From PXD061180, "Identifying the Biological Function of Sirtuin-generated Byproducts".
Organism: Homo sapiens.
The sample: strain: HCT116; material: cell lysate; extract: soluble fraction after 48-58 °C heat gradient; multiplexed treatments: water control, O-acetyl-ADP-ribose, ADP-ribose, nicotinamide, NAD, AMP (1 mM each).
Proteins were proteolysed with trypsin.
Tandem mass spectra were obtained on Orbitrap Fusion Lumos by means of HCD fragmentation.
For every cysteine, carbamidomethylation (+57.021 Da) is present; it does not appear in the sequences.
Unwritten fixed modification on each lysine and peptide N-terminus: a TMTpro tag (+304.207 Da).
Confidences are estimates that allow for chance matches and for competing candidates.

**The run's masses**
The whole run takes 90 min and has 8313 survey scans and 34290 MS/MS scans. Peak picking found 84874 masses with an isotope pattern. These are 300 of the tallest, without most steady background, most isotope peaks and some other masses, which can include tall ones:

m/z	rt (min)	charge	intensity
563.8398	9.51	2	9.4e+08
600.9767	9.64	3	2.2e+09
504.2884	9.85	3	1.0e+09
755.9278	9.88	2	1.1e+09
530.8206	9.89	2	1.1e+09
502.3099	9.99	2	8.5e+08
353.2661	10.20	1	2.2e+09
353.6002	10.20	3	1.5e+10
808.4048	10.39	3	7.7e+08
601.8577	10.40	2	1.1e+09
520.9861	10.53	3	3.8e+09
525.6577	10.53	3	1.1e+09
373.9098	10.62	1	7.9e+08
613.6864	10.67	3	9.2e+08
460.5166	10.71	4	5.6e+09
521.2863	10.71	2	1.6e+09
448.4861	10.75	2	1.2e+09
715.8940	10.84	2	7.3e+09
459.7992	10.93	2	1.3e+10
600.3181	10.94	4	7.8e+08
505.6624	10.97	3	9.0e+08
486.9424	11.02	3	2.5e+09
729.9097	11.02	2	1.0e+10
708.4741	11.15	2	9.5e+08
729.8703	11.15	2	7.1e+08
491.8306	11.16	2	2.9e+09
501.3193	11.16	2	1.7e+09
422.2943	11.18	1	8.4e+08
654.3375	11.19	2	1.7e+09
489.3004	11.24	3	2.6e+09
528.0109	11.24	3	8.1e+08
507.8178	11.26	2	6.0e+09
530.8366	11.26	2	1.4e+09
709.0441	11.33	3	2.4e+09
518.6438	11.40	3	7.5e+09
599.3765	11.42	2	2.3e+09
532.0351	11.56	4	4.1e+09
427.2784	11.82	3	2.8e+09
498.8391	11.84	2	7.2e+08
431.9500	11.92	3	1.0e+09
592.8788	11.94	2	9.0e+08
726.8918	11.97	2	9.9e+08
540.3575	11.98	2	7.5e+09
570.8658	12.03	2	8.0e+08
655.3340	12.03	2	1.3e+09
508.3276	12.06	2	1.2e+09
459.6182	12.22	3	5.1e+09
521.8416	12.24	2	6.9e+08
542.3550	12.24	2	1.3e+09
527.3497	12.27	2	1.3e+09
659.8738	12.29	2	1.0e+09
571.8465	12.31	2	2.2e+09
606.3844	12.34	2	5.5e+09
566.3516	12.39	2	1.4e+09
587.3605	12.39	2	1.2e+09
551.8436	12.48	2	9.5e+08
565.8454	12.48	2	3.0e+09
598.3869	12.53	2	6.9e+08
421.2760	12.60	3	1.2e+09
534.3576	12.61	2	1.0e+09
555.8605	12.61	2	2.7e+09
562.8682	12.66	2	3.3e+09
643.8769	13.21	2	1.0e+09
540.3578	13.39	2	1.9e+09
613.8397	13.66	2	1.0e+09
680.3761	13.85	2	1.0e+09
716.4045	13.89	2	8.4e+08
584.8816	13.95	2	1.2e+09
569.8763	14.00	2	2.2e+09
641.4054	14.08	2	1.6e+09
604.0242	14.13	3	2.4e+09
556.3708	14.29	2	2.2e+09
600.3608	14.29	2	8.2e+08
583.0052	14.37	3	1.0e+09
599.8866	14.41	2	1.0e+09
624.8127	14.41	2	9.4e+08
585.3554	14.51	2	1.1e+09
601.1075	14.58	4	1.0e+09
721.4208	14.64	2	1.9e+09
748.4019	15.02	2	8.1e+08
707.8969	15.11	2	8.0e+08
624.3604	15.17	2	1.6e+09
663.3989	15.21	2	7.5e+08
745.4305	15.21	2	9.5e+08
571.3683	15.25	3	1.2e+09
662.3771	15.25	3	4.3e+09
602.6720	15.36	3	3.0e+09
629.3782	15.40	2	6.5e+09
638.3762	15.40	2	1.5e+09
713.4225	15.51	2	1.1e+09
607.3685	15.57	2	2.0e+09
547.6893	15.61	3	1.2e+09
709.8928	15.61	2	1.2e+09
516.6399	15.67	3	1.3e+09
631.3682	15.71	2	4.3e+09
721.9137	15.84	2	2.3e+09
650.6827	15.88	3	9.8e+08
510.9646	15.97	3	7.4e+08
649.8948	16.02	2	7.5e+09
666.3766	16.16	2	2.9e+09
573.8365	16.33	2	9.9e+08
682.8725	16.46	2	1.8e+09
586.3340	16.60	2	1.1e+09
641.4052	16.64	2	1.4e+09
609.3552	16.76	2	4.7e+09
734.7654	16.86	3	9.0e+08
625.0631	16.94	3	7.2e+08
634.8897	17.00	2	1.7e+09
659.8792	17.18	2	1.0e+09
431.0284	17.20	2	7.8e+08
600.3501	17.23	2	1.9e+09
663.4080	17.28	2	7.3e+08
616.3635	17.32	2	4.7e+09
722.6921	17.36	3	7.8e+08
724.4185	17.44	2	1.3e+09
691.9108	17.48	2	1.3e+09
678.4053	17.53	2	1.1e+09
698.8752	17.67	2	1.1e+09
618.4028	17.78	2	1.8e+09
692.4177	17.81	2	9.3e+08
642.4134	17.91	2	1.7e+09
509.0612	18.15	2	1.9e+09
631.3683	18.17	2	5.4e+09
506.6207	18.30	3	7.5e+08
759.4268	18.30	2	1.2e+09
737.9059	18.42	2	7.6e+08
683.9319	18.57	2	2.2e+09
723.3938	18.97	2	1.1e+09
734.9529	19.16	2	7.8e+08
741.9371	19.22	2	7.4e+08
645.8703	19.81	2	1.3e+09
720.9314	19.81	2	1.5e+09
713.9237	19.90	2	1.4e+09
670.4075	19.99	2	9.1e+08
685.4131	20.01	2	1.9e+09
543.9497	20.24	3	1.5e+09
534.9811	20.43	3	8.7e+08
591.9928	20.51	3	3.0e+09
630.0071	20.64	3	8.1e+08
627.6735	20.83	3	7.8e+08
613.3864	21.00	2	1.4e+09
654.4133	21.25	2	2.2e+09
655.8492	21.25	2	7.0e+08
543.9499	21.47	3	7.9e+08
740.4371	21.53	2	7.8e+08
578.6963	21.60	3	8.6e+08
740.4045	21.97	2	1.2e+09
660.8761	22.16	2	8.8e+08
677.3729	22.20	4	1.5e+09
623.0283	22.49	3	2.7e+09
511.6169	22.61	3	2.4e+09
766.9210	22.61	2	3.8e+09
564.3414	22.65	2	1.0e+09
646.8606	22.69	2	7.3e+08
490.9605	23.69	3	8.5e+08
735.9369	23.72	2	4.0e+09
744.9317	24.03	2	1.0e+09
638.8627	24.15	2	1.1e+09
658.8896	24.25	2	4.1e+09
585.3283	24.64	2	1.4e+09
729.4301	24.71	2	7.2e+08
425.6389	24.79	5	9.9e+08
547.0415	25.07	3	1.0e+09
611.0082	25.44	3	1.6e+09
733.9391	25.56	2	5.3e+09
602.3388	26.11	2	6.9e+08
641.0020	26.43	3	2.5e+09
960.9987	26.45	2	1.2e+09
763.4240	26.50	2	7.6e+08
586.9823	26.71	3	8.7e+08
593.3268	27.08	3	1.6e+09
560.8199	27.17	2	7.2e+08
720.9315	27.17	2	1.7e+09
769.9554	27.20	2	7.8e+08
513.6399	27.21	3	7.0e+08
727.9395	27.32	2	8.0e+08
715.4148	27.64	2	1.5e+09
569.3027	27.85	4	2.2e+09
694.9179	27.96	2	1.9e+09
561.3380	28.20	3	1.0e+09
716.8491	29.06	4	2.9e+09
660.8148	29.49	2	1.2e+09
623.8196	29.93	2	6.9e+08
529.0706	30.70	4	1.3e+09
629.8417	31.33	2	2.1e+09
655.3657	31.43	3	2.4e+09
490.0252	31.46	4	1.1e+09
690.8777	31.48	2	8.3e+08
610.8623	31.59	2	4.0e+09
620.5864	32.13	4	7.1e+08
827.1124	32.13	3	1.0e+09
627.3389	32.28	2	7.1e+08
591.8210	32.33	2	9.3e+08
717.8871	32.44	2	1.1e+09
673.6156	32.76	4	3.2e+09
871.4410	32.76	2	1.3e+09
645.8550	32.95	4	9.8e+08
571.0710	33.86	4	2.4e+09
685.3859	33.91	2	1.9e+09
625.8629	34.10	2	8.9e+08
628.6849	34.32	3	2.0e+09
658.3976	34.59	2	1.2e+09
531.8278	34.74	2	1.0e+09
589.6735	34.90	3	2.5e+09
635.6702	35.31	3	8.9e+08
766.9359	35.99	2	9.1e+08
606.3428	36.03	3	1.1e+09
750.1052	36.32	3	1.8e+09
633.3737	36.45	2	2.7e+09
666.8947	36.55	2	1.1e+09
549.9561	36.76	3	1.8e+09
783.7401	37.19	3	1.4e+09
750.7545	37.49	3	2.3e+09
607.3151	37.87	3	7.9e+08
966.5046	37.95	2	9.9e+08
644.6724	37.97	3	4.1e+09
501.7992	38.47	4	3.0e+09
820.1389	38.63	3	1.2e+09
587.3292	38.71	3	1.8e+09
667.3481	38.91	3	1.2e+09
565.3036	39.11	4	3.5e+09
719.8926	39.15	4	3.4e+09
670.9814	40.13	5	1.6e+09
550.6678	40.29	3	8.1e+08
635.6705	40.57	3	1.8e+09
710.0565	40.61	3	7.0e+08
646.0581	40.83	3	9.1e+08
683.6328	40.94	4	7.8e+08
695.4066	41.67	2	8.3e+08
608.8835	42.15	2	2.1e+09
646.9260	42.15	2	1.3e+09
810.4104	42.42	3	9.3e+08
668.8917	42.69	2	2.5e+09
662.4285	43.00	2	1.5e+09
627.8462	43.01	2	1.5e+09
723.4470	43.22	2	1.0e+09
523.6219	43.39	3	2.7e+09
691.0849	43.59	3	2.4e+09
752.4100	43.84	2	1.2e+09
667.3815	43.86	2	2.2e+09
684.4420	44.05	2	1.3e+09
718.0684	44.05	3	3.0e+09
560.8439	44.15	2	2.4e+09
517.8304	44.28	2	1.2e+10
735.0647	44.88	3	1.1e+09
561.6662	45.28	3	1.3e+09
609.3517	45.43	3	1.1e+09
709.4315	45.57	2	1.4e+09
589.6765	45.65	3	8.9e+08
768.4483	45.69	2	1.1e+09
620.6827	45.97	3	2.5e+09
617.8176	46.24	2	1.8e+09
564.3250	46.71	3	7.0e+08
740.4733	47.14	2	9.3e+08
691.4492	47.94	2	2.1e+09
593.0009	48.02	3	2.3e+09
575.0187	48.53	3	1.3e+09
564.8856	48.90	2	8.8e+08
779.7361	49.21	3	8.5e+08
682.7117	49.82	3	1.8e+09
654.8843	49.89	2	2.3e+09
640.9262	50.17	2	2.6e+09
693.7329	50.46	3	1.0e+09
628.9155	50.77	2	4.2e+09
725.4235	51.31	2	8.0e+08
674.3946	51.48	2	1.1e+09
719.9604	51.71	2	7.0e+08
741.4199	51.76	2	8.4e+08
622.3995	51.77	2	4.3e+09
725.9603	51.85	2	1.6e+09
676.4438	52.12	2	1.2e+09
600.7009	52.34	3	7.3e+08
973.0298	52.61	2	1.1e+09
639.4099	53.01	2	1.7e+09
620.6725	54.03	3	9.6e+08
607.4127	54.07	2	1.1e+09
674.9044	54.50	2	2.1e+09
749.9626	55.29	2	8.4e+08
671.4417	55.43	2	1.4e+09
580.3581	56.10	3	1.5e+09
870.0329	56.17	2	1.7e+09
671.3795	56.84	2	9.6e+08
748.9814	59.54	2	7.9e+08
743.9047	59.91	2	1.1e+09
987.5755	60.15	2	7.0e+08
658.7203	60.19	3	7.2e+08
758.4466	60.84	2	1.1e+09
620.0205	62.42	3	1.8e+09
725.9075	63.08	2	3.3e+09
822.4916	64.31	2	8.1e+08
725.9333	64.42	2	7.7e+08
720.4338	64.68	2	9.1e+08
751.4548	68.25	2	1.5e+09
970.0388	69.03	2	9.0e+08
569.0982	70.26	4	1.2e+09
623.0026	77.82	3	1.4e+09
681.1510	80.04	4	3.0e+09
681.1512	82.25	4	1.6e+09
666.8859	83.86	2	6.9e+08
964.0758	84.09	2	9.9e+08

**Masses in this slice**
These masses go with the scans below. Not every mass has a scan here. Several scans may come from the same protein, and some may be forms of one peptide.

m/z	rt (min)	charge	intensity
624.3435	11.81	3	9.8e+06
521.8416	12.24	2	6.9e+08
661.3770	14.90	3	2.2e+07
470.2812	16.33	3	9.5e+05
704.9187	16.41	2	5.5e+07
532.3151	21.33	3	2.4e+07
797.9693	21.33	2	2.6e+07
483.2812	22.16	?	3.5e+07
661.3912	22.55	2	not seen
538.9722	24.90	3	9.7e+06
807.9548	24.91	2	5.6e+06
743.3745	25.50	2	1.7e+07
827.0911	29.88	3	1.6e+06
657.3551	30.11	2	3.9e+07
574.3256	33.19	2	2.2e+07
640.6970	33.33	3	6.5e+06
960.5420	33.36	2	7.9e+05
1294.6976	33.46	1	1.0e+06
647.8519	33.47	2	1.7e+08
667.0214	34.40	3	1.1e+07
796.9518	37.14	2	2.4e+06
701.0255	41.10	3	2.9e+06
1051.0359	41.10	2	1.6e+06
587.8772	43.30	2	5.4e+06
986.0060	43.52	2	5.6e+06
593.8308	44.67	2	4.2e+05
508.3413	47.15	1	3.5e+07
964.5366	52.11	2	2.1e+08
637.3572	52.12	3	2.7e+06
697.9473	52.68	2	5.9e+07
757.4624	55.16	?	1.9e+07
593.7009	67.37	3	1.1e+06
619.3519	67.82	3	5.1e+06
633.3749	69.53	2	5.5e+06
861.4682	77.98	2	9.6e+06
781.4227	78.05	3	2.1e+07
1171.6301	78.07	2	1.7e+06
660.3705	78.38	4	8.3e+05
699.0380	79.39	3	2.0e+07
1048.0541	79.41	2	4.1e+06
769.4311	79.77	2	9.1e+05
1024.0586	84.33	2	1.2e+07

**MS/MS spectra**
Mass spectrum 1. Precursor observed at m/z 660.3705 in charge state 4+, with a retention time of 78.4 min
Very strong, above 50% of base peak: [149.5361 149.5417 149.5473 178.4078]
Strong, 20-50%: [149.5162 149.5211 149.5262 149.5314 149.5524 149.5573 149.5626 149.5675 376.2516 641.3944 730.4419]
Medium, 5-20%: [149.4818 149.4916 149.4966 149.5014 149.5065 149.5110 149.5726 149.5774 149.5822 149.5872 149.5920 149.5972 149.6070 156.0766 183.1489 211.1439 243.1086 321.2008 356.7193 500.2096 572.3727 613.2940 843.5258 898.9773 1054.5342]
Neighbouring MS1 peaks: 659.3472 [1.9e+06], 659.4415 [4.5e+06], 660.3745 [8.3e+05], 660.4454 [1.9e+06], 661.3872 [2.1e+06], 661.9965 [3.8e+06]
Peak annotations: 156.0766: y1+ +H; 243.1086: y2+ +S; 500.2096: y5+ +GAE; 613.2940: y6+ +L; 376.2516: b1+ +A; 572.3727: b3+ +PV; 730.4419: b5+ +SA; 843.5258: b6+ +L; 641.3944: b4-H2O+
Rank 1: APVSALPLAPNHLGGGAVVLGAESH - strong, 90%
Protein: Syntaxin-5 (STX5, Q13190)

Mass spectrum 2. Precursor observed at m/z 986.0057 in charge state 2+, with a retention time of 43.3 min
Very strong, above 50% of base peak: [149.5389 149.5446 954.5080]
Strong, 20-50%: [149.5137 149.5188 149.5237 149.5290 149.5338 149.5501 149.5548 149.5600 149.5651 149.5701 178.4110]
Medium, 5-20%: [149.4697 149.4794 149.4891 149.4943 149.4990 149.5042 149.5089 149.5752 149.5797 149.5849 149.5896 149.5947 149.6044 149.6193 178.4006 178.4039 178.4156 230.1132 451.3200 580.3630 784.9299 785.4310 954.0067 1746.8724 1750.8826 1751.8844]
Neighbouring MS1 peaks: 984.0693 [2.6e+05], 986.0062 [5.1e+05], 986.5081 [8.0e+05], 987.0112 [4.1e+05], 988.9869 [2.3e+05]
Peak annotations: 451.3200: y1+ +K; 580.3630: y2+ +E; 954.0067: p-CH4SO++
Rank 1: SENM(+15.99)FSFEVEK - weak, 40%
Protein: Threonine--tRNA ligase 1, cytoplasmic (TARS1, P26639), if the peptide is right

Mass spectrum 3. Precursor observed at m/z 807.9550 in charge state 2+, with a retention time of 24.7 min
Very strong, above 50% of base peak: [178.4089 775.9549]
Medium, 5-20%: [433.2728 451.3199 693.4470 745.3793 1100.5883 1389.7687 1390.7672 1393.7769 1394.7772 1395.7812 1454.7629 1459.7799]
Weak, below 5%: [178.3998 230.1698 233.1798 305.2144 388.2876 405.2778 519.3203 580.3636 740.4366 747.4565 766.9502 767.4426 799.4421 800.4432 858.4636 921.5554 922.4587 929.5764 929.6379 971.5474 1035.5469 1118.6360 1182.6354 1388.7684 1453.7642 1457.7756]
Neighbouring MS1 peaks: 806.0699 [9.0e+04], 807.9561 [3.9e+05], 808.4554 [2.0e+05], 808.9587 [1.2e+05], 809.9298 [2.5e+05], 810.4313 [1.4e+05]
Peak annotations: 451.3199: y1+ +K; 580.3636: y2+ +E; 693.4470: y3+ +L; 921.5554: y5+ +DL; 1182.6354: y7+ +NM(+15.99); 433.2728: b1+ +Q; 922.4587: b5+; 1035.5469: b6+ +L; 1118.6360: y7-CH4SO+; 745.3793: b4-CH4SO+; 858.4636: b5-CH4SO+; 971.5474: b6-CH4SO+; 1100.5883: b7-CH4SO+; 405.2778: a1+; 519.3203: a2+; 775.9549: p-CH4SO++; 799.4421: p-NH3++; 305.2144: whole tag
Rank 1: QNM(+15.99)DLLEK - strong, 90%
Protein: TBC1 domain family member 4 (TBC1D4, O60343)

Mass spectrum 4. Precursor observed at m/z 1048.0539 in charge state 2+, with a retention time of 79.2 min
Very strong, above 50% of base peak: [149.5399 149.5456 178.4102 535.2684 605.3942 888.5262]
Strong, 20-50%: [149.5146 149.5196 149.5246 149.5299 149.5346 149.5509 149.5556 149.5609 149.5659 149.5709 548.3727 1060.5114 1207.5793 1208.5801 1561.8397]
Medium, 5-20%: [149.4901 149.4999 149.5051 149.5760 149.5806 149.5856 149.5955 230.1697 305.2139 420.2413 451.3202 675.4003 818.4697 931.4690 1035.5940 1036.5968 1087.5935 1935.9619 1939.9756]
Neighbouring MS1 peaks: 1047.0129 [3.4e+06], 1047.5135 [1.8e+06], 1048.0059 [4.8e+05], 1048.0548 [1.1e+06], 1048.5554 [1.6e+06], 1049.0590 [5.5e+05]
Peak annotations: 451.3202: y1+ +K; 548.3727: y2+ +P; 605.3942: y3+ +G; 888.5262: y5+ +PW; 1035.5940: y6+ +F; 420.2413: b1+ +D; 535.2684: b2+ +D; 931.4690: b6+; 1060.5114: b7+ +E; 1207.5793: b8+ +F; 305.2139: whole tag; 1036.5968: y6+ isotope; 1208.5801: b8+ isotope
Rank 1: DDPEGLEFPWGPK - very strong, 99%
Protein: Nucleoredoxin (NXN, Q6DKJ4)

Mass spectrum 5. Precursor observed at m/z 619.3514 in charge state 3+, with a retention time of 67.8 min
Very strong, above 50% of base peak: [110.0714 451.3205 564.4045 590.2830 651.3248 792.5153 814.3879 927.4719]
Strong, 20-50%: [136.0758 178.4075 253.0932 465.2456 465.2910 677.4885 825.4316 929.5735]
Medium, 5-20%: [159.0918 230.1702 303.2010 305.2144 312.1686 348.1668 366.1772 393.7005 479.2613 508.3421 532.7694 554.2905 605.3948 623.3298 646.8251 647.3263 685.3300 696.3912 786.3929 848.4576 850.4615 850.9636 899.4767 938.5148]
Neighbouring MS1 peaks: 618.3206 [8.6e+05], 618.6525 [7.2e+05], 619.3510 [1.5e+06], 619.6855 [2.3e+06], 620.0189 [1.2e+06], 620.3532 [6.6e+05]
Peak annotations: 451.3205: y1+ +K; 564.4045: y2+ +L; 677.4885: y3+ +L; 792.5153: y4+ +D; 929.5735: y5+ +H; 465.2910: y5++; 465.2456: b1+ +C; 651.3248: b2+ +W; 814.3879: b3+ +Y; 927.4719: b4+ +I; 532.7694: b5++ +H; 590.2830: b6++ +D; 646.8251: b7++ +L; 623.3298: a2+; 786.3929: a3+; 899.4767: a4+; 253.0932: internal-HD; 366.1772: internal-IHD; 479.2613: internal-IHDL; 110.0714: imm(H); 136.0758: imm(Y); 159.0918: imm(W); 305.2144: whole tag
Rank 1: CWYIHDLLK - very strong, 99%
Protein: Ubiquitin-fold modifier-conjugating enzyme 1 (UFC1, Q9Y3C8)
Probable co-eluting peptide: EVYELLDSPGK/3 at m/z 620.02, with 508.3421: y2+; 605.3948: y3+; 696.3912: b3+; 825.4316: b4+; 938.5148: b5+

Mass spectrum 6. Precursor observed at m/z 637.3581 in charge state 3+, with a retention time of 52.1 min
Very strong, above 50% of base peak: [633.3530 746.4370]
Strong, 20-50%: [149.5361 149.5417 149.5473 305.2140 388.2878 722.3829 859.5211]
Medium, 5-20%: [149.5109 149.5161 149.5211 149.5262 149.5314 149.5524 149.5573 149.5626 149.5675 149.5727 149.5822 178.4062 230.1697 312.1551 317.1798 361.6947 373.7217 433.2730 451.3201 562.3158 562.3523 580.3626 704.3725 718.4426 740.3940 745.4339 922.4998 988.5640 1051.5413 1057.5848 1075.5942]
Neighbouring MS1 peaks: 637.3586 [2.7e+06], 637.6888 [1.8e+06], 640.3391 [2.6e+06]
Peak annotations: none made
Rank 1: no confident match

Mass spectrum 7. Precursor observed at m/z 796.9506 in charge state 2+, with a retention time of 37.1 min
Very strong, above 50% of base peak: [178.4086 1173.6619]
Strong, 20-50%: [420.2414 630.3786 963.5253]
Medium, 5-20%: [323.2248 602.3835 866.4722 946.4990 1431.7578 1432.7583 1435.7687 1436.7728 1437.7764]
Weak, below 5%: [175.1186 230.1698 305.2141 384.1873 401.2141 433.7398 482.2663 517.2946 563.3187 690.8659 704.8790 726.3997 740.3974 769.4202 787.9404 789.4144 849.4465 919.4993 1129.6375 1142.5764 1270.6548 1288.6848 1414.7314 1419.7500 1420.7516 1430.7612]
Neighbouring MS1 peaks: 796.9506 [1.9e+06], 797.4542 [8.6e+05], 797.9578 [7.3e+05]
Peak annotations: 175.1186: y1+ +R; 401.2141: y3+ +PE; 769.4202: y7+; 866.4722: y8+ +P; 433.7398: y8++; 963.5253: y9+ +P; 482.2663: y9++; 1173.6619: y11+ +PL; 420.2414: b1+ +D; 517.2946: b2+ +P; 630.3786: b3+ +L; 384.1873: y3-NH3+; 849.4465: y8-NH3+; 946.4990: y9-NH3+; 602.3835: a3+; 787.9404: p-H2O++; 563.3187: internal-PPPGLT; 305.2141: whole tag
Rank 1: DPLPPPGLTPER - very strong, 99%
Protein: Probable proton-coupled zinc antiporter SLC30A3 (SLC30A3, Q99726)

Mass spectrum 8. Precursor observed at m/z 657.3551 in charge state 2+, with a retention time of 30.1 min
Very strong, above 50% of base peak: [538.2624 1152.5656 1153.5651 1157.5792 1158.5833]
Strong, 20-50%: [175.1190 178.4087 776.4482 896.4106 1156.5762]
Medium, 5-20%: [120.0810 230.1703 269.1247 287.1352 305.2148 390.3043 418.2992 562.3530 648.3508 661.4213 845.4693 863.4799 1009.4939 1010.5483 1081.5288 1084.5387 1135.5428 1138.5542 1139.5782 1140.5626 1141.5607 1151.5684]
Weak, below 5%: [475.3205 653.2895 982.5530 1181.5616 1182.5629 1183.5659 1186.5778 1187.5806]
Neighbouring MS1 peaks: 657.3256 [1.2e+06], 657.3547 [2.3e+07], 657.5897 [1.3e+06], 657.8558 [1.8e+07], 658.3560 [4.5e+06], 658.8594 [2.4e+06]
Peak annotations: 175.1190: y1+ +R; 538.2624: y4+ +SFE; 653.2895: y5+ +D; 896.4106: y8+ +GSV; 418.2992: b1+ +L; 475.3205: b2+ +G; 562.3530: b3+ +S; 661.4213: b4+ +V; 776.4482: b5+ +D; 863.4799: b6+ +S; 1010.5483: b7+ +F; 287.1352: y2-NH3+; 845.4693: b6-H2O+; 390.3043: a1+; 982.5530: a7+; 648.3508: p-H2O++; 120.0810: imm(F); 305.2148: whole tag
Rank 1: LGSVDSFER - very strong, 99%
Protein: TBC1 domain family member 4 (TBC1D4, O60343)

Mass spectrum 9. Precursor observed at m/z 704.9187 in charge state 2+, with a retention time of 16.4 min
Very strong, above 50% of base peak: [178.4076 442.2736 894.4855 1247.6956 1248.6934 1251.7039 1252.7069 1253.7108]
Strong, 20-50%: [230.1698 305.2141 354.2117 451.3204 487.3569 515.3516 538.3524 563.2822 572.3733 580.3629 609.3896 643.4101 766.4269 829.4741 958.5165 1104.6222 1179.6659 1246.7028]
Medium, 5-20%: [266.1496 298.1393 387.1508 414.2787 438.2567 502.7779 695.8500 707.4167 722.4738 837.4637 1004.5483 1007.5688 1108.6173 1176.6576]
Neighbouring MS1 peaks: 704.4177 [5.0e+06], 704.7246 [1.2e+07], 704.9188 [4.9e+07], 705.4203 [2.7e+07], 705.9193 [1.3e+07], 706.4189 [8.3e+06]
Peak annotations: 451.3204: y1+ +K; 580.3629: y2+ +E; 766.4269: y4+ +GE; 837.4637: y5+ +A; 894.4855: y6+ +G; 1007.5688: y7+ +I; 515.3516: b2+ +PI; 572.3733: b3+ +G; 643.4101: b4+ +A; 829.4741: b6+ +GE; 958.5165: b7+ +E; 487.3569: a2+; 387.1508: internal-AGEE; 305.2141: whole tag
Rank 1: PIGAGEEK - very strong, 99%
Protein: Threonine--tRNA ligase 1, cytoplasmic (TARS1, P26639)

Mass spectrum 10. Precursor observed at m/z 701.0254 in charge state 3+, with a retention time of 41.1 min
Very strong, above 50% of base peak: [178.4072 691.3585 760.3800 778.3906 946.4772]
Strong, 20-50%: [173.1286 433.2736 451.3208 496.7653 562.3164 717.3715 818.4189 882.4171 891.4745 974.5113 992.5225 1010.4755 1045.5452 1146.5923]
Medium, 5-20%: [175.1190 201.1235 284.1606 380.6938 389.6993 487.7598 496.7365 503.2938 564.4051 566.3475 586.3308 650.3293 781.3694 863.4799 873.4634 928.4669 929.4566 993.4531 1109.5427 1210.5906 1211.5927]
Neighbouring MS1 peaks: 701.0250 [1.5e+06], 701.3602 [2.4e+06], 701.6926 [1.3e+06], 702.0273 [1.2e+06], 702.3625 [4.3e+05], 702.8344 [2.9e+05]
Peak annotations: 175.1190: y1+ +R; 503.2938: y4+ +NTL; 650.3293: y5+ +M(+15.99); 781.3694: y6+ +M; 882.4171: y7+ +T; 1010.4755: y8+ +Q; 1109.5427: y9+ +V; 1210.5906: y10+ +T; 433.2736: b1+ +Q; 562.3164: b2+ +E; 691.3585: b3+ +E; 778.3906: b4+ +S; 891.4745: b5+ +I; 992.5225: b6+ +T; 586.3308: y5-CH4SO+; 717.3715: y6-CH4SO+; 818.4189: y7-CH4SO+; 946.4772: y8-CH4SO+; 993.4531: y8-NH3+; 496.7365: y8-H2O++; 1045.5452: y9-CH4SO+; 1146.5923: y10-CH4SO+; 760.3800: b4-H2O+; 873.4634: b5-H2O+; 974.5113: b6-H2O+; 863.4799: a5+; 173.1286: internal-SI-CO; 201.1235: internal-SI; 1211.5927: y10+ isotope
Rank 1: QEESITVQTMM(+15.99)NTLR - strong, 95%
Protein: Secernin-1 (SCRN1, Q12765)

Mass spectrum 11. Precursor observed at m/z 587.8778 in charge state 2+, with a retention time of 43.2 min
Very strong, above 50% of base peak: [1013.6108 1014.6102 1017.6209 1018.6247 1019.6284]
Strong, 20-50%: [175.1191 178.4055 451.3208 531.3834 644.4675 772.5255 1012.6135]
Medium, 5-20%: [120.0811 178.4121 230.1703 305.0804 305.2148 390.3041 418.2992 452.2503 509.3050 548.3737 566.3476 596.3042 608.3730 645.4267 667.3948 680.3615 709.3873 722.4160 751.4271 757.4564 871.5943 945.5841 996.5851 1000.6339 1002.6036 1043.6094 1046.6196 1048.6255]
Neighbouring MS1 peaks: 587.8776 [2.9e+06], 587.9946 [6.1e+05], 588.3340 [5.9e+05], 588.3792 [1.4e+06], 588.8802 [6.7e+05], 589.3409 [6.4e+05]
Peak annotations: 175.1191: y1+ +R; 757.4564: y6+; 418.2992: b1+ +L; 531.3834: b2+ +L; 644.4675: b3+ +I; 772.5255: b4+ +Q; 871.5943: b5+ +V; 1000.6339: b6+ +E; 390.3041: a1+; 305.2148: whole tag
Rank 1: LLIQVER - very strong, 99%
Protein: Intermembrane lipid transfer protein VPS13A (VPS13A, Q96RL7)

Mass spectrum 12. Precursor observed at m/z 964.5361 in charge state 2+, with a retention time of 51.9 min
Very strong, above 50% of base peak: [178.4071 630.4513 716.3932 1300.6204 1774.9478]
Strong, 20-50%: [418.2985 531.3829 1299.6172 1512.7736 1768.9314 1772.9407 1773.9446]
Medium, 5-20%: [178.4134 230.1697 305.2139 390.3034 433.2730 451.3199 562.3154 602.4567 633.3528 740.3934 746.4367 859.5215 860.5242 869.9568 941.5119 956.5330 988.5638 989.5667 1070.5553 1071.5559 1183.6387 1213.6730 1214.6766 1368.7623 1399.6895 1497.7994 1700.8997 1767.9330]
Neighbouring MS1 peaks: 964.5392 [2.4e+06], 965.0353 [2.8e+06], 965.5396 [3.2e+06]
Peak annotations: 451.3199: y1+ +K; 740.3934: y3+ +CE; 433.2730: b1+ +Q; 562.3154: b2+ +E; 633.3528: b3+ +A; 746.4367: b4+ +L; 859.5215: b5+ +I; 988.5638: b6+ +E; 305.2139: whole tag
Rank 1: QEALIESLCEK - strong, 90%
Protein: Eukaryotic translation initiation factor 3 subunit M (EIF3M, Q7L2H7)
Probable co-eluting peptide: LLVPANEGDPTETLR/2 at m/z 965.03, with 531.3829: b2+; 630.4513: b3+; 716.3932: y6+; 1213.6730: b9+; 1299.6172: y12+

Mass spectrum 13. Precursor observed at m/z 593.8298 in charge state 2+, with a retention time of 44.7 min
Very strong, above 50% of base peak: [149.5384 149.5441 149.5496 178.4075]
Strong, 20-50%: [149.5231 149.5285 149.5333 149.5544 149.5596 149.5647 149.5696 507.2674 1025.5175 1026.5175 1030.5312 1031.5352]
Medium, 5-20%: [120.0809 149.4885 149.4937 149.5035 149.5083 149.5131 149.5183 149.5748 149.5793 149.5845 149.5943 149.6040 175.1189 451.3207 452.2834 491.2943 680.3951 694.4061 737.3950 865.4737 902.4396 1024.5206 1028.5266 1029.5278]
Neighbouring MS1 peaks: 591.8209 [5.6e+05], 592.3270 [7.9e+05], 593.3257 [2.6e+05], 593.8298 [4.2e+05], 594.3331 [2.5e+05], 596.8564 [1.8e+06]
Peak annotations: 175.1189: y1+ +R; 507.2674: y4+ +NAF; 452.2834: b1+ +F; 680.3951: b3+ +LD; 865.4737: b5+ +NA; 120.0809: imm(F)
Rank 1: FLDNAFR - moderate, 65%
Protein: N-acetylglucosamine-6-sulfatase (GNS, P15586), if the peptide is right

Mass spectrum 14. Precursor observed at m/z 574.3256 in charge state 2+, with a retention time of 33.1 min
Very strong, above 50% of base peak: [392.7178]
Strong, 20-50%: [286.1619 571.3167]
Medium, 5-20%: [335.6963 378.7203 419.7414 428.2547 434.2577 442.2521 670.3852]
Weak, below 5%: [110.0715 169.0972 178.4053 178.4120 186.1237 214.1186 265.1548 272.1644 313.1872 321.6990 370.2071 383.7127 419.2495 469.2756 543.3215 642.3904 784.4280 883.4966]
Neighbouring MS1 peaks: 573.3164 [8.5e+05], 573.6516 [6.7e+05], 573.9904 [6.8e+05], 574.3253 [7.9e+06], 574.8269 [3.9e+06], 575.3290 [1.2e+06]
Peak annotations: 265.1548: y2+ +VF; 434.2577: b1+ +E; 571.3167: b2+ +H; 670.3852: b3+ +V; 784.4280: b4+ +N; 392.7178: b4++; 883.4966: b5+ +V; 442.2521: b5++; 383.7127: b4-H2O++; 543.3215: a2+; 642.3904: a3+; 186.1237: internal-VN-CO; 214.1186: internal-VN; 313.1872: internal-VNV; 110.0715: imm(H)
Rank 1: EHVNVVF - strong, 95%
Protein: Eukaryotic peptide chain release factor GTP-binding subunit ERF3A (GSPT1, P15170) (or a close relative)

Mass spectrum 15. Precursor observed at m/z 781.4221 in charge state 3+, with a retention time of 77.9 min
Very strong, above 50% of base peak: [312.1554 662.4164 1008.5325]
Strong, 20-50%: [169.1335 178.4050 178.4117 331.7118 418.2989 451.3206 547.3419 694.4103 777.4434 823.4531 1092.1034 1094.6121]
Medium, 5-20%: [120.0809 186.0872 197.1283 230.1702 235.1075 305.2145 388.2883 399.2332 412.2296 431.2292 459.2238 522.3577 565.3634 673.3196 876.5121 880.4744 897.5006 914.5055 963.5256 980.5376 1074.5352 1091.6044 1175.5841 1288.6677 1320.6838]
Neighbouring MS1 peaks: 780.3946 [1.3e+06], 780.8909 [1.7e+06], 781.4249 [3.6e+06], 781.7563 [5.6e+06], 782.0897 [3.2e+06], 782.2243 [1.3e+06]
Peak annotations: 451.3206: y1+ +K; 565.3634: y2+ +N; 662.4164: y3+ +P; 331.7118: y3++; 777.4434: y4+ +D; 876.5121: y5+ +V; 418.2989: b1+ +I; 547.3419: b2+ +E; 694.4103: b3+ +F; 823.4531: b4+ +E; 880.4744: b5+ +G; 1008.5325: b6+ +Q; 980.5376: a6+; 169.1335: internal-PV-CO; 186.0872: internal-GQ; 197.1283: internal-PV; 312.1554: internal-PVD; 459.2238: internal-PVDF; 673.3196: internal-PVDFVD; 120.0809: imm(F); 305.2145: whole tag
Rank 1: IEFEGQPVDFVDPNK - very strong, 99%
Protein: Carbamoyl-phosphate synthase [ammonia], mitochondrial (CPS1, P31327)

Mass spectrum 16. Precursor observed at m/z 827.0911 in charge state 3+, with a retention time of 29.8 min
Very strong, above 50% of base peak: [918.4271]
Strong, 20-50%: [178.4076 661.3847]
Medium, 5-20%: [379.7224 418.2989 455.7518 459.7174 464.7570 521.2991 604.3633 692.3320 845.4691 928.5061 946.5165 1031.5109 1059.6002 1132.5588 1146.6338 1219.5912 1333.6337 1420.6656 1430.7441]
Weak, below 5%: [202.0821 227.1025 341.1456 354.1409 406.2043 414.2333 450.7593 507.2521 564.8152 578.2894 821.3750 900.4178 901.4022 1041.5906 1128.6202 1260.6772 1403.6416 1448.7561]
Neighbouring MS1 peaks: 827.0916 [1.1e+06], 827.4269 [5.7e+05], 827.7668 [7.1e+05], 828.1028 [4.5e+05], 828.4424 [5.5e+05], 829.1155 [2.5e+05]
Peak annotations: 406.2043: y4+; 507.2521: y5+ +T; 578.2894: y6+ +A; 692.3320: y7+ +N; 821.3750: y8+ +E; 918.4271: y9+ +P; 459.7174: y9++; 1031.5109: y10+ +I; 1132.5588: y11+ +T; 1219.5912: y12+ +S; 1333.6337: y13+ +N; 1420.6656: y14+ +S; 418.2989: b1+ +I; 604.3633: b3+ +GE; 661.3847: b4+ +G; 845.4691: b6+ +PS; 946.5165: b7+ +T; 1059.6002: b8+ +I; 1146.6338: b9+ +S; 1260.6772: b10+ +N; 1448.7561: b12+ +ST; 900.4178: y9-H2O+; 901.4022: y9-NH3+; 1403.6416: y14-NH3+; 928.5061: b7-H2O+; 1041.5906: b8-H2O+; 1128.6202: b9-H2O+; 1430.7441: b12-H2O+; 202.0821: internal-SN; 227.1025: internal-PE; 341.1456: internal-PEN
Rank 1: IGEGPSTISNSTIPENATSSGR - very strong, 99%
Protein: TBC1 domain family member 4 (TBC1D4, O60343)

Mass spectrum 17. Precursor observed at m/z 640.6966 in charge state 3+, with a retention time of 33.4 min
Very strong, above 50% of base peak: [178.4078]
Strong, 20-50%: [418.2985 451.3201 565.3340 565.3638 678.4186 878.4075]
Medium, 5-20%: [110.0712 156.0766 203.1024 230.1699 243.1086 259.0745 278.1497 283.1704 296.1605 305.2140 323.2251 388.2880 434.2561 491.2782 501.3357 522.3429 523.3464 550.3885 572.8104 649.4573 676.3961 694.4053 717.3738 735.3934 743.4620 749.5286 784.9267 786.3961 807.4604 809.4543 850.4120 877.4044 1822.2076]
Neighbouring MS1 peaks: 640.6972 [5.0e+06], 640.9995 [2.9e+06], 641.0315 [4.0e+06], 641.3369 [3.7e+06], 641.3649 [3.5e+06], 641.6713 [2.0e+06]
Peak annotations: 451.3201: y1+ +K; 550.3885: y2+ +V; 649.4573: y3+ +V; 522.3429: y7++; 434.2561: b1+ +E; 491.2782: b2+ +G; 717.3738: b4+ +PE; 877.4044: b5+ +C; 278.1497: internal-PPT-H2O; 296.1605: internal-PPT; 305.2140: whole tag
Rank 1: EGPECPPTVVVK - very strong, 99%
Protein: Lysine-specific demethylase 5C (KDM5C, P41229)

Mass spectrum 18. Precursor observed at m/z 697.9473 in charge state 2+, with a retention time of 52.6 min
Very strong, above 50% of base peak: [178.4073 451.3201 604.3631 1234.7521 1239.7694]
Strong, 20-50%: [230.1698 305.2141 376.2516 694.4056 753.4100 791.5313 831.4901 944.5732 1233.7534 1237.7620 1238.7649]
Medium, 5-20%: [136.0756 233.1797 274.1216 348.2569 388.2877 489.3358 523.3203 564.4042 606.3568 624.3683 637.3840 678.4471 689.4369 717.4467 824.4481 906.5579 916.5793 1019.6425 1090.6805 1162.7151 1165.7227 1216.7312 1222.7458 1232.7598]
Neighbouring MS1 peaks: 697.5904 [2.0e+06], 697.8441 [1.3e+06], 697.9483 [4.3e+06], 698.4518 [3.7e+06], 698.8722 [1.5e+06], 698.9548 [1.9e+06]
Peak annotations: 451.3201: y1+ +K; 564.4042: y2+ +I; 678.4471: y3+ +N; 791.5313: y4+ +I; 906.5579: y5+ +D; 1019.6425: y6+ +L; 376.2516: b1+ +A; 489.3358: b2+ +L; 604.3631: b3+ +D; 717.4467: b4+ +I; 831.4901: b5+ +N; 944.5732: b6+ +I; 348.2569: a1+; 916.5793: a6+; 689.4369: p-NH3++; 305.2141: whole tag
Rank 1: ALDINIK - weak, 55% or ALDLNLK - weak, 40%
These differ only by I and L, which have the same mass.
Protein: Intermembrane lipid transfer protein VPS13A (VPS13A, Q96RL7) (or a close relative)

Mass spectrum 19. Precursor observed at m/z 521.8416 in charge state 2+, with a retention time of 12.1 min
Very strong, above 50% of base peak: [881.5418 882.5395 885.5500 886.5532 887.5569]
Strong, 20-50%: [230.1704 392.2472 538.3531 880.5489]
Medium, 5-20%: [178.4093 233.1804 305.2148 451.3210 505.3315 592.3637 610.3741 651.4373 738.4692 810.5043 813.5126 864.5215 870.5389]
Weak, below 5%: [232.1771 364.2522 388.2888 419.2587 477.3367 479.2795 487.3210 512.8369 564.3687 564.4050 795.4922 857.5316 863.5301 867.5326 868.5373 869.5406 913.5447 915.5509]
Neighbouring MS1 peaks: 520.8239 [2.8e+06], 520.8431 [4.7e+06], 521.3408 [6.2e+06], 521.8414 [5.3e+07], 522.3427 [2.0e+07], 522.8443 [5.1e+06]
Peak annotations: none made
Rank 1: no peptide assigned

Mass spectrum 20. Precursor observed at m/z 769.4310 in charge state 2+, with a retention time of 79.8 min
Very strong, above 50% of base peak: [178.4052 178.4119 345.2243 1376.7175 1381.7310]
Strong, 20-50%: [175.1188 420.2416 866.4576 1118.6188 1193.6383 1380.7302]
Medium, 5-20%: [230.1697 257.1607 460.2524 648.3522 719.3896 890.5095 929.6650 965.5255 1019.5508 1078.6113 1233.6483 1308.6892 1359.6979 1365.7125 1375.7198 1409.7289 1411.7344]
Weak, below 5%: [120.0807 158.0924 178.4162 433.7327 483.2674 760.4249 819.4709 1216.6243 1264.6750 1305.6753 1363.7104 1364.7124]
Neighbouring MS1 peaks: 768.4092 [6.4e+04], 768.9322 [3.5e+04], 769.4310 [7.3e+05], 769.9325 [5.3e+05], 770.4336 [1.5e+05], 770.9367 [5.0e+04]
Peak annotations: 175.1188: y1+ +R; 345.2243: y3+ +AV; 460.2524: y4+ +D; 819.4709: y7+ +FVI; 890.5095: y8+ +A; 1019.5508: y9+ +E; 1118.6188: y10+ +V; 420.2416: b1+ +D; 648.3522: b3+ +VE; 719.3896: b4+ +A; 866.4576: b5+ +F; 965.5255: b6+ +V; 1078.6113: b7+ +I; 1193.6383: b8+ +D; 1264.6750: b9+ +A; 158.0924: y1-NH3+; 257.1607: y2-NH3+; 760.4249: p-H2O++; 120.0807: imm(F)
Rank 1: DVEAFVIDAVR - very strong, 99%
Protein: Eukaryotic translation initiation factor 3 subunit M (EIF3M, Q7L2H7)

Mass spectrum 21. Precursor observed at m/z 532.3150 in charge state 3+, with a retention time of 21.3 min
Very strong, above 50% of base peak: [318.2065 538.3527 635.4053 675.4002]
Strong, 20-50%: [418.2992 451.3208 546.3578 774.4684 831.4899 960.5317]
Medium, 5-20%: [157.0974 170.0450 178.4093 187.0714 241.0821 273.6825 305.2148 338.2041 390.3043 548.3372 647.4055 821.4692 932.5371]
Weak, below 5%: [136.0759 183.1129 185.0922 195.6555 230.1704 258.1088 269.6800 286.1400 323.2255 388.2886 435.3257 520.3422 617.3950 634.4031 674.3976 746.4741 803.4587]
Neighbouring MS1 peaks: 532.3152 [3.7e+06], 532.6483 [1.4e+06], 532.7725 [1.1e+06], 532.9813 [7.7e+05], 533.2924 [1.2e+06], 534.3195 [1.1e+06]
Peak annotations: 451.3208: y1+ +K; 538.3527: y2+ +S; 269.6800: y2++; 635.4053: y3+ +P; 318.2065: y3++; 821.4692: y5+ +GE; 418.2992: b1+ +I; 546.3578: b2+ +Q; 675.4002: b3+ +E; 774.4684: b4+ +V; 831.4899: b5+ +G; 960.5317: b6+ +E; 520.3422: y2-H2O+; 617.3950: y3-H2O+; 803.4587: y5-H2O+; 390.3043: a1+; 647.4055: a3+; 746.4741: a4+; 932.5371: a6+; 157.0974: internal-VG; 185.0922: internal-PS; 187.0714: internal-GE; 258.1088: internal-QE; 286.1400: internal-EVG; 305.2148: whole tag
Rank 1: IQEVGEPSK - very strong, 99%
Protein: Translocation protein SEC62 (SEC62, Q99442)

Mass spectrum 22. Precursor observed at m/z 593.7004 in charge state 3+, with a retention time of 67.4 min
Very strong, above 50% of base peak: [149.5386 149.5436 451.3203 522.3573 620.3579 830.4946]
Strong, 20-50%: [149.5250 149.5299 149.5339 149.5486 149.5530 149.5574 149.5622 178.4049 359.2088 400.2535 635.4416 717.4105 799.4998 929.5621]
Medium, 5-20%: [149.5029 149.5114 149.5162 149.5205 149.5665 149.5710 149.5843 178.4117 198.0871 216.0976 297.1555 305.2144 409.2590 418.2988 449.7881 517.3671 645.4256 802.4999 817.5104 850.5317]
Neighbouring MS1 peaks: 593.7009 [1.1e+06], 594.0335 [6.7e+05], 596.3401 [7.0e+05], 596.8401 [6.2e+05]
Peak annotations: 451.3203: y1+ +K; 522.3573: y2+ +A; 635.4416: y3+ +L; 850.5317: y5+ +NT; 418.2988: b1+ +L; 620.3579: b3+ +SD; 717.4105: b4+ +P; 830.4946: b5+ +I; 929.5621: b6+ +V; 802.4999: a5+; 305.2144: whole tag
Rank 1: LSDPIVNTLAK - very strong, 99%
Protein: S-phase kinase-associated protein 2 (SKP2, Q13309)

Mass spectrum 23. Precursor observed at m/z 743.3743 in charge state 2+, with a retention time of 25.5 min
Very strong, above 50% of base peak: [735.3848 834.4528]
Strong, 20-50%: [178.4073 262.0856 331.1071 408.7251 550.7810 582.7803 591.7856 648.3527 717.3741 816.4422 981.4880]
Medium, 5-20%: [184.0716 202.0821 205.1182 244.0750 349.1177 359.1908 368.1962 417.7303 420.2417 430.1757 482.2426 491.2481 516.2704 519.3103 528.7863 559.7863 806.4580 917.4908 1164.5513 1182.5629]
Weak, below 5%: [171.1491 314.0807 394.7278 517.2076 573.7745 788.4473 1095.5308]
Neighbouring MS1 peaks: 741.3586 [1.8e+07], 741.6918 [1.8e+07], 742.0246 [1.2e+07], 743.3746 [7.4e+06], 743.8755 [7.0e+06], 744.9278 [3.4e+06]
Peak annotations: 205.1182: y2+ +VS; 420.2417: b1+ +D; 519.3103: b2+ +V; 648.3527: b3+ +E; 735.3848: b4+ +S; 834.4528: b5+ +V; 981.4880: b6+ +M(+15.99); 1095.5308: b7+ +N; 1182.5629: b8+ +S; 717.3741: b4-H2O+; 816.4422: b5-H2O+; 917.4908: b6-CH4SO+; 1164.5513: b8-H2O+; 806.4580: a5+; 184.0716: internal-NS-H2O; 202.0821: internal-NS; 262.0856: internal-M(+15.99)N; 331.1071: internal-M(+15.99)NS-H2O; 349.1177: internal-M(+15.99)NS
Rank 1: DVESVM(+15.99)NSVVS - very strong, 99%
Protein: Eukaryotic translation initiation factor 3 subunit M (EIF3M, Q7L2H7)

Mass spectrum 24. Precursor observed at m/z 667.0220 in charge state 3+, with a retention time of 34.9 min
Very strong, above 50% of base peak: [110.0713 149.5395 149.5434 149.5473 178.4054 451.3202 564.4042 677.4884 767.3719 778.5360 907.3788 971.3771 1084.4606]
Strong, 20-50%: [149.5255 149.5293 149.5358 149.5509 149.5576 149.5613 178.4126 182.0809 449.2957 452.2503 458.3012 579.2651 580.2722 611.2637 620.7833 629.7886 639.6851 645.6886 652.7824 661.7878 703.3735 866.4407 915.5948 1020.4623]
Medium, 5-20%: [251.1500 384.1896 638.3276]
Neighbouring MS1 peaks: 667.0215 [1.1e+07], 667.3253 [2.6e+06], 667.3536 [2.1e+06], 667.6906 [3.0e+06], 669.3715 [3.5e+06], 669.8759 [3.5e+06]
Peak annotations: 451.3202: y1+ +K; 564.4042: y2+ +L; 677.4884: y3+ +L; 778.5360: y4+ +T; 915.5948: y5+ +H; 458.3012: y5++; 580.2722: b2+ +CD; 971.3771: b5+ +M(+15.99)ED; 1084.4606: b6+ +I; 611.2637: b7++ +H; 661.7878: b8++ +T; 449.2957: y5-H2O++; 907.3788: b5-CH4SO+; 1020.4623: b6-CH4SO+; 652.7824: b8-H2O++; 645.6886: p-CH4SO+++; 251.1500: internal-IH; 110.0713: imm(H)
Rank 1: CDM(+15.99)EDIHTLLK - very strong, 99%
Protein: TBC1 domain family member 4 (TBC1D4, O60343)

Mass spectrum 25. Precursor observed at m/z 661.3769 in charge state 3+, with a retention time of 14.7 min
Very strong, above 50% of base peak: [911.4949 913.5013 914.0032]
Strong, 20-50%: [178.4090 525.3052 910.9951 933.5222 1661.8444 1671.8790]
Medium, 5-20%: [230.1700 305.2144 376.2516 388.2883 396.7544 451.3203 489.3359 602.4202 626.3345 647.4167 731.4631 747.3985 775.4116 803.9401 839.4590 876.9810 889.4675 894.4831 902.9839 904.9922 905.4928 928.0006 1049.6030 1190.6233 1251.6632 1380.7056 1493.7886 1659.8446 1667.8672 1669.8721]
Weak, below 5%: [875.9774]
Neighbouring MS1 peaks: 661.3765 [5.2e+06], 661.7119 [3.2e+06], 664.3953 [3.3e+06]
Peak annotations: 451.3203: y1+ +K; 396.7544: y4++ +QGR; 1049.6030: y6+ +QE; 525.3052: y6++; 1251.6632: y8+ +SD; 626.3345: y8++; 1380.7056: y9+ +E; 1493.7886: y10+ +I; 747.3985: y10++; 803.9401: y11++ +I; 376.2516: b1+ +A; 489.3359: b2+ +I; 602.4202: b3+ +I; 731.4631: b4+ +E; 933.5222: b6+ +SD; 1190.6233: b8+ +QE; 647.4167: y3-NH3+; 305.2144: whole tag
Rank 1: AIIESDQEQGRK - very strong, 99%
Protein: Secernin-1 (SCRN1, Q12765)

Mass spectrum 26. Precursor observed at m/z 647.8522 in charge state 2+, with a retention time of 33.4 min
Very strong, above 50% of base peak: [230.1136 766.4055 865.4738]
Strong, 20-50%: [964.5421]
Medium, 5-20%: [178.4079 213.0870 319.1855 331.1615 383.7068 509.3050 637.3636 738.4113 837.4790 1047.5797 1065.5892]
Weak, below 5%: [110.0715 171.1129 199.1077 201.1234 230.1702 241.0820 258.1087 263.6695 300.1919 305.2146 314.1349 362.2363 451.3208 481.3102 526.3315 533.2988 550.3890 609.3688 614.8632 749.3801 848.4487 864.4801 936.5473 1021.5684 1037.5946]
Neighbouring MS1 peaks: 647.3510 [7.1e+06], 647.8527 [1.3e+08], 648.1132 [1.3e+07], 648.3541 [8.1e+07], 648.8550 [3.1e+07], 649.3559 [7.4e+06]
Peak annotations: 230.1136: y2+ +PN; 331.1615: y3+ +T; 362.2363: b1+ +G; 509.3050: b2+ +F; 637.3636: b3+ +Q; 766.4055: b4+ +E; 865.4738: b5+ +V; 964.5421: b6+ +V; 1065.5892: b7+ +T; 213.0870: y2-NH3+; 314.1349: y3-NH3+; 749.3801: b4-NH3+; 848.4487: b5-NH3+; 1047.5797: b7-H2O+; 481.3102: a2+; 609.3688: a3+; 738.4113: a4+; 837.4790: a5+; 936.5473: a6+; 1037.5946: a7+; 171.1129: internal-TP-CO; 199.1077: internal-TP; 201.1234: internal-VT; 258.1087: internal-QE; 300.1919: internal-VVT; 305.2146: whole tag
Rank 1: GFQEVVTPN - very strong, 99%
Protein: Threonine--tRNA ligase 1, cytoplasmic (TARS1, P26639)

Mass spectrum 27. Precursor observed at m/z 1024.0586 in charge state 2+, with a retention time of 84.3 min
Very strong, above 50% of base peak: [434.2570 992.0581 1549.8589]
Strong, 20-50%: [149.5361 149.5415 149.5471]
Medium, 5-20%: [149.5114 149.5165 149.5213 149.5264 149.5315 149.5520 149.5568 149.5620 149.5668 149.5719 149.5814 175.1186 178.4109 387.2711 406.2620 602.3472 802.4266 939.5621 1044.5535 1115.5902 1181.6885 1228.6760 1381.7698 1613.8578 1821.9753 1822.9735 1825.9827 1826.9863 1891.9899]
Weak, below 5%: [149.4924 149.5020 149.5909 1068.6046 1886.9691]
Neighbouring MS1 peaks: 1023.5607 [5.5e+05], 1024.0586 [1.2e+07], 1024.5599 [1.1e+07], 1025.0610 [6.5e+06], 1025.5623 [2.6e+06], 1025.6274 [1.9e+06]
Peak annotations: 175.1186: y1+ +R; 387.2711: y3+ +LV; 1613.8578: y15+; 434.2570: b1+ +E; 602.3472: b3+ +PA; 802.4266: b5+ +AE; 1044.5535: b7+ +IE; 1115.5902: b8+ +A; 1228.6760: b9+ +L; 939.5621: y9-CH4SO+; 1068.6046: y10-CH4SO+; 1181.6885: y11-CH4SO+; 1381.7698: y13-CH4SO+; 1549.8589: y15-CH4SO+; 406.2620: a1+; 992.0581: p-CH4SO++
Rank 1: EPAAEIEALLGM(+15.99)DLVR - very strong, 99%
Protein: Secernin-1 (SCRN1, Q12765)

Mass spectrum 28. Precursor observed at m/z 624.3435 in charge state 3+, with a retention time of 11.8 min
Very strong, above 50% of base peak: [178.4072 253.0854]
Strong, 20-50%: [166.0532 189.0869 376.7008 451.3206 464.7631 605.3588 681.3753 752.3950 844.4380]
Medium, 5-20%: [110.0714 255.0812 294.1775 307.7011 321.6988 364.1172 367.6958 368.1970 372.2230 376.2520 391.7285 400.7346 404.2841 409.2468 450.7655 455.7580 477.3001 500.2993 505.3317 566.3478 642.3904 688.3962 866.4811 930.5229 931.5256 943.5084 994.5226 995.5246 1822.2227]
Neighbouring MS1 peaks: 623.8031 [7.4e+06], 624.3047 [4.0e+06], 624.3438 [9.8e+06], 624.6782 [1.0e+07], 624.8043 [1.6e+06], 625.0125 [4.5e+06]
Peak annotations: 451.3206: y1+ +K; 566.3478: y2+ +D; 681.3753: y3+ +D; 844.4380: y4+ +Y; 943.5084: y5+ +V; 404.2841: b1+ +V; 505.3317: b2+ +T; 642.3904: b3+ +H; 321.6988: b3++; 372.2230: b4++ +T; 400.7346: b5++ +G; 464.7631: b6++ +Q; 391.7285: b5-H2O++; 455.7580: b6-H2O++; 110.0714: imm(H)
Rank 1: VTHTGQVYDDK - very strong, 99%
Protein: NADH dehydrogenase [ubiquinone] iron-sulfur protein 6, mitochondrial (NDUFS6, O75380)

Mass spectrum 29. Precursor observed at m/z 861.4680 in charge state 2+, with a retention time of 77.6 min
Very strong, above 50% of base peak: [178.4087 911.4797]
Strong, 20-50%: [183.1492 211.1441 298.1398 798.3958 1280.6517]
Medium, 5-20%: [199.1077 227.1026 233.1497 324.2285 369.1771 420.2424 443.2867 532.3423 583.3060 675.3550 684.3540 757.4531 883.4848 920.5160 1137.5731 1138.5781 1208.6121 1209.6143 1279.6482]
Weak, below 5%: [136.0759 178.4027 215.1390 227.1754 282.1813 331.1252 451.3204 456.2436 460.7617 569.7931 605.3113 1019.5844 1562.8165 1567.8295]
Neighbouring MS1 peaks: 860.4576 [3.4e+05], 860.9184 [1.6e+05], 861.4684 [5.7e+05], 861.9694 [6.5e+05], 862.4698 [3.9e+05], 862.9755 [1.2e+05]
Peak annotations: 233.1497: y2+ +LT; 443.2867: y4+ +PL; 420.2424: b1+ +D; 583.3060: b2+ +Y; 684.3540: b3+ +T; 798.3958: b4+ +N; 911.4797: b5+ +L; 1137.5731: b7+ +PE; 1208.6121: b8+ +A; 1279.6482: b9+ +A; 215.1390: y2-H2O+; 883.4848: a5+; 282.1813: internal-APL; 298.1398: internal-PEA; 324.2285: internal-PLL; 369.1771: internal-PEAA; 136.0759: imm(Y); 1138.5781: b7+ isotope
Rank 1: DYTNLPEAAPLLT - very strong, 99%
Protein: Nucleoredoxin (NXN, Q6DKJ4)

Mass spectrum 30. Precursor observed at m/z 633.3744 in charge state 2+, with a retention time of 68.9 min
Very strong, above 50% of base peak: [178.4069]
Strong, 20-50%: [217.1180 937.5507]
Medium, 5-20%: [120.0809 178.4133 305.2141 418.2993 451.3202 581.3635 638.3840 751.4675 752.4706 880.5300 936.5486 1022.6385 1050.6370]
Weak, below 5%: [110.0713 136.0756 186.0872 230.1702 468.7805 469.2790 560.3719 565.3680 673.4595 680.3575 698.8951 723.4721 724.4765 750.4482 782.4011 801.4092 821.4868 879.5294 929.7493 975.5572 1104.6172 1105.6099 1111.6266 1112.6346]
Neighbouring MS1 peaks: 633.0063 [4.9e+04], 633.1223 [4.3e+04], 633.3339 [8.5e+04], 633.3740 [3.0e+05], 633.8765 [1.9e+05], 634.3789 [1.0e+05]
Peak annotations: 217.1180: y2+ +PT; 418.2993: b1+ +L; 581.3635: b2+ +Y; 638.3840: b3+ +G; 751.4675: b4+ +I; 879.5294: b5+ +Q; 936.5486: b6+ +G; 723.4721: a4+; 136.0756: imm(Y); 305.2141: whole tag
Rank 1: LYGIQGIPT - very strong, 99%
Protein: Nucleoredoxin (NXN, Q6DKJ4)

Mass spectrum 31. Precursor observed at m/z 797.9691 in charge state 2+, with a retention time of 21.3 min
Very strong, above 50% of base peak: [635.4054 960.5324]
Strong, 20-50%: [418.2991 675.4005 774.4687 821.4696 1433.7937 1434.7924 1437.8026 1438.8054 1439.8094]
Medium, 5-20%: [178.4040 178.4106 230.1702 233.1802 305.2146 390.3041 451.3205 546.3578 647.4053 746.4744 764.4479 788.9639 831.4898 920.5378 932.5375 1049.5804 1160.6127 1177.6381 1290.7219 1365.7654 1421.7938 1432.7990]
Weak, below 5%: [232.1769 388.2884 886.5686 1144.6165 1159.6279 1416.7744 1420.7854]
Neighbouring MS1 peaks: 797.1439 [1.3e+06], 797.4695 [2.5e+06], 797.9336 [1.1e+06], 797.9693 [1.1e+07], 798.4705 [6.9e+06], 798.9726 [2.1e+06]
Same neutral mass as scan 21, in a different charge state and at about the same time. The peaks in common include scan 21's b2+, b3+, b4+, b5+, b6+, y1+, y3+ and y5+.
Peak annotations: 451.3205: y1+ +K; 635.4054: y3+ +PS; 764.4479: y4+ +E; 821.4696: y5+ +G; 920.5378: y6+ +V; 1049.5804: y7+ +E; 1177.6381: y8+ +Q; 418.2991: b1+ +I; 546.3578: b2+ +Q; 675.4005: b3+ +E; 774.4687: b4+ +V; 831.4898: b5+ +G; 960.5324: b6+ +E; 1144.6165: b8+ +PS; 1159.6279: y8-H2O+; 1160.6127: y8-NH3+; 390.3041: a1+; 647.4053: a3+; 746.4744: a4+; 932.5375: a6+; 788.9639: p-H2O++; 305.2146: whole tag
Rank 1: IQEVGEPSK - very strong, 99%
Protein: Translocation protein SEC62 (SEC62, Q99442)

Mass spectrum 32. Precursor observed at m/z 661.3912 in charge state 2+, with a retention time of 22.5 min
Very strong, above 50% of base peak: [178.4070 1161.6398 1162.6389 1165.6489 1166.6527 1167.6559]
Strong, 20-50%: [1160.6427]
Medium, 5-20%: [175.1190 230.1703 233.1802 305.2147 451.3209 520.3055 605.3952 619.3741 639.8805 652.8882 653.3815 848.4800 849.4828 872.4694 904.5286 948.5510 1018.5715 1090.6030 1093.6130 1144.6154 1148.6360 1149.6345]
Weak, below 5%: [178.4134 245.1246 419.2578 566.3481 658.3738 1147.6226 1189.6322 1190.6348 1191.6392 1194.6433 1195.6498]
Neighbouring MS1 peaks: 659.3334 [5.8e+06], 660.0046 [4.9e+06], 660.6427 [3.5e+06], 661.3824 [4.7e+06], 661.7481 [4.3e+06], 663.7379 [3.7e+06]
Peak annotations: 175.1190: y1+ +R; 419.2578: b1+ +N; 520.3055: b2+ +T; 619.3741: b3+ +V; 848.4800: b5+ +TQ; 245.1246: y2-NH3+; 305.2147: whole tag
Rank 1: NTVTQVLSR - strong, 90%
Protein: CTTNBP2 N-terminal-like protein (CTTNBP2NL, Q9P2B4)

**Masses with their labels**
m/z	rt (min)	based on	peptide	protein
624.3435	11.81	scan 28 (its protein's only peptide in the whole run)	VTHTGQVYDDK	NDUFS6 (rests on one peptide)
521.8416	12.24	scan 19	unlabelled	-
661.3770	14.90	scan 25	AIIESDQEQGRK	SCRN1
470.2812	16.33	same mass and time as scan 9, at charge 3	PIGAGEEK	TARS1
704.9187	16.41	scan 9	PIGAGEEK	TARS1
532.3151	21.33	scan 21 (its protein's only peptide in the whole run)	IQEVGEPSK	SEC62 (rests on one peptide)
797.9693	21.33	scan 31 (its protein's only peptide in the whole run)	IQEVGEPSK	SEC62 (rests on one peptide)
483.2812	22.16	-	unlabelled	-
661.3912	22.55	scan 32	NTVTQVLSR	CTTNBP2NL
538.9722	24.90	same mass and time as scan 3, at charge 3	QNM(+15.99)DLLEK	TBC1D4
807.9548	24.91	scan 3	QNM(+15.99)DLLEK	TBC1D4
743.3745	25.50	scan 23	DVESVM(+15.99)NSVVS	EIF3M
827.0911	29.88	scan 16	IGEGPSTISNSTIPENATSSGR	TBC1D4
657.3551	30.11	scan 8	LGSVDSFER	TBC1D4
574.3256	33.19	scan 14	EHVNVVF	GSPT1 (or a close relative)
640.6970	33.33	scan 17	EGPECPPTVVVK	KDM5C
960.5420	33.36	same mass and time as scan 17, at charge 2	EGPECPPTVVVK	KDM5C
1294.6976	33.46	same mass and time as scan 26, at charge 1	GFQEVVTPN	TARS1
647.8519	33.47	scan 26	GFQEVVTPN	TARS1
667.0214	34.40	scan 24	CDM(+15.99)EDIHTLLK	TBC1D4
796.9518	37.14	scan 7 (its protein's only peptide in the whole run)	DPLPPPGLTPER	SLC30A3 (rests on one peptide)
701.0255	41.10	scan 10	QEESITVQTMM(+15.99)NTLR	SCRN1
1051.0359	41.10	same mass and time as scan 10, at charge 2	QEESITVQTMM(+15.99)NTLR	SCRN1
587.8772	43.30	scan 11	LLIQVER	VPS13A
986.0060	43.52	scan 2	SENM(+15.99)FSFEVEK (only a guess)	TARS1, if the peptide is right
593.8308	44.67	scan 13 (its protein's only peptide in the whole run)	FLDNAFR (uncertain)	GNS, if the peptide is right (rests on one peptide)
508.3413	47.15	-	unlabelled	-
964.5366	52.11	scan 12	QEALIESLCEK	EIF3M
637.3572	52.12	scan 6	unlabelled	-
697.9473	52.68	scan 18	ALDINIK (I or L uncertain)	VPS13A (or a close relative)
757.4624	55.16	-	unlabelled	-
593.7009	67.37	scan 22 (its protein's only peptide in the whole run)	LSDPIVNTLAK	SKP2 (rests on one peptide)
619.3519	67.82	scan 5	CWYIHDLLK	UFC1
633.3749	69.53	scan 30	LYGIQGIPT	NXN
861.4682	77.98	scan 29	DYTNLPEAAPLLT	NXN
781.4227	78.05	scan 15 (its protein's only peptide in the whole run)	IEFEGQPVDFVDPNK	CPS1 (rests on one peptide)
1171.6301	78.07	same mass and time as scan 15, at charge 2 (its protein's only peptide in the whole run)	IEFEGQPVDFVDPNK	CPS1 (rests on one peptide)
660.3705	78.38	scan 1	APVSALPLAPNHLGGGAVVLGAESH	STX5
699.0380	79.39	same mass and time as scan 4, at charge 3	DDPEGLEFPWGPK	NXN
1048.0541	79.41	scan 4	DDPEGLEFPWGPK	NXN
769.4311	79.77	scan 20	DVEAFVIDAVR	EIF3M
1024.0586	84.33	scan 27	EPAAEIEALLGM(+15.99)DLVR	SCRN1

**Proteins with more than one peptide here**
- Scans 3, 8, 16 and 24: 4 peptides of TBC1 domain family member 4 (TBC1D4, O60343). These scans cover residues 532-553, 586-594, 906-916 and 1212-1219 of its 1298 residues.
- Scans 4, 29 and 30: 3 peptides of Nucleoredoxin (NXN, Q6DKJ4). These scans cover residues 156-168, 269-277 and 384-396 of its 435 residues.
- Scans 9 and 26: 2 peptides of Threonine--tRNA ligase 1, cytoplasmic (TARS1, P26639). These scans cover residues 19-26 and 368-376 of its 723 residues. Scan 2 may belong here too.
- Scans 10, 25 and 27: 3 peptides of Secernin-1 (SCRN1, Q12765). These scans cover residues 99-114, 245-259 and 356-367 of its 414 residues.
- Scans 11 and 18: 2 peptides of Intermembrane lipid transfer protein VPS13A (VPS13A, Q96RL7). These scans cover residues 1208-1214 and 2355-2361 of its 3174 residues. 1 of the peptides could also come from a close relative.
- Scans 12, 20 and 23: 3 peptides of Eukaryotic translation initiation factor 3 subunit M (EIF3M, Q7L2H7). These scans cover residues 59-69, 79-89 and 307-317 of its 374 residues.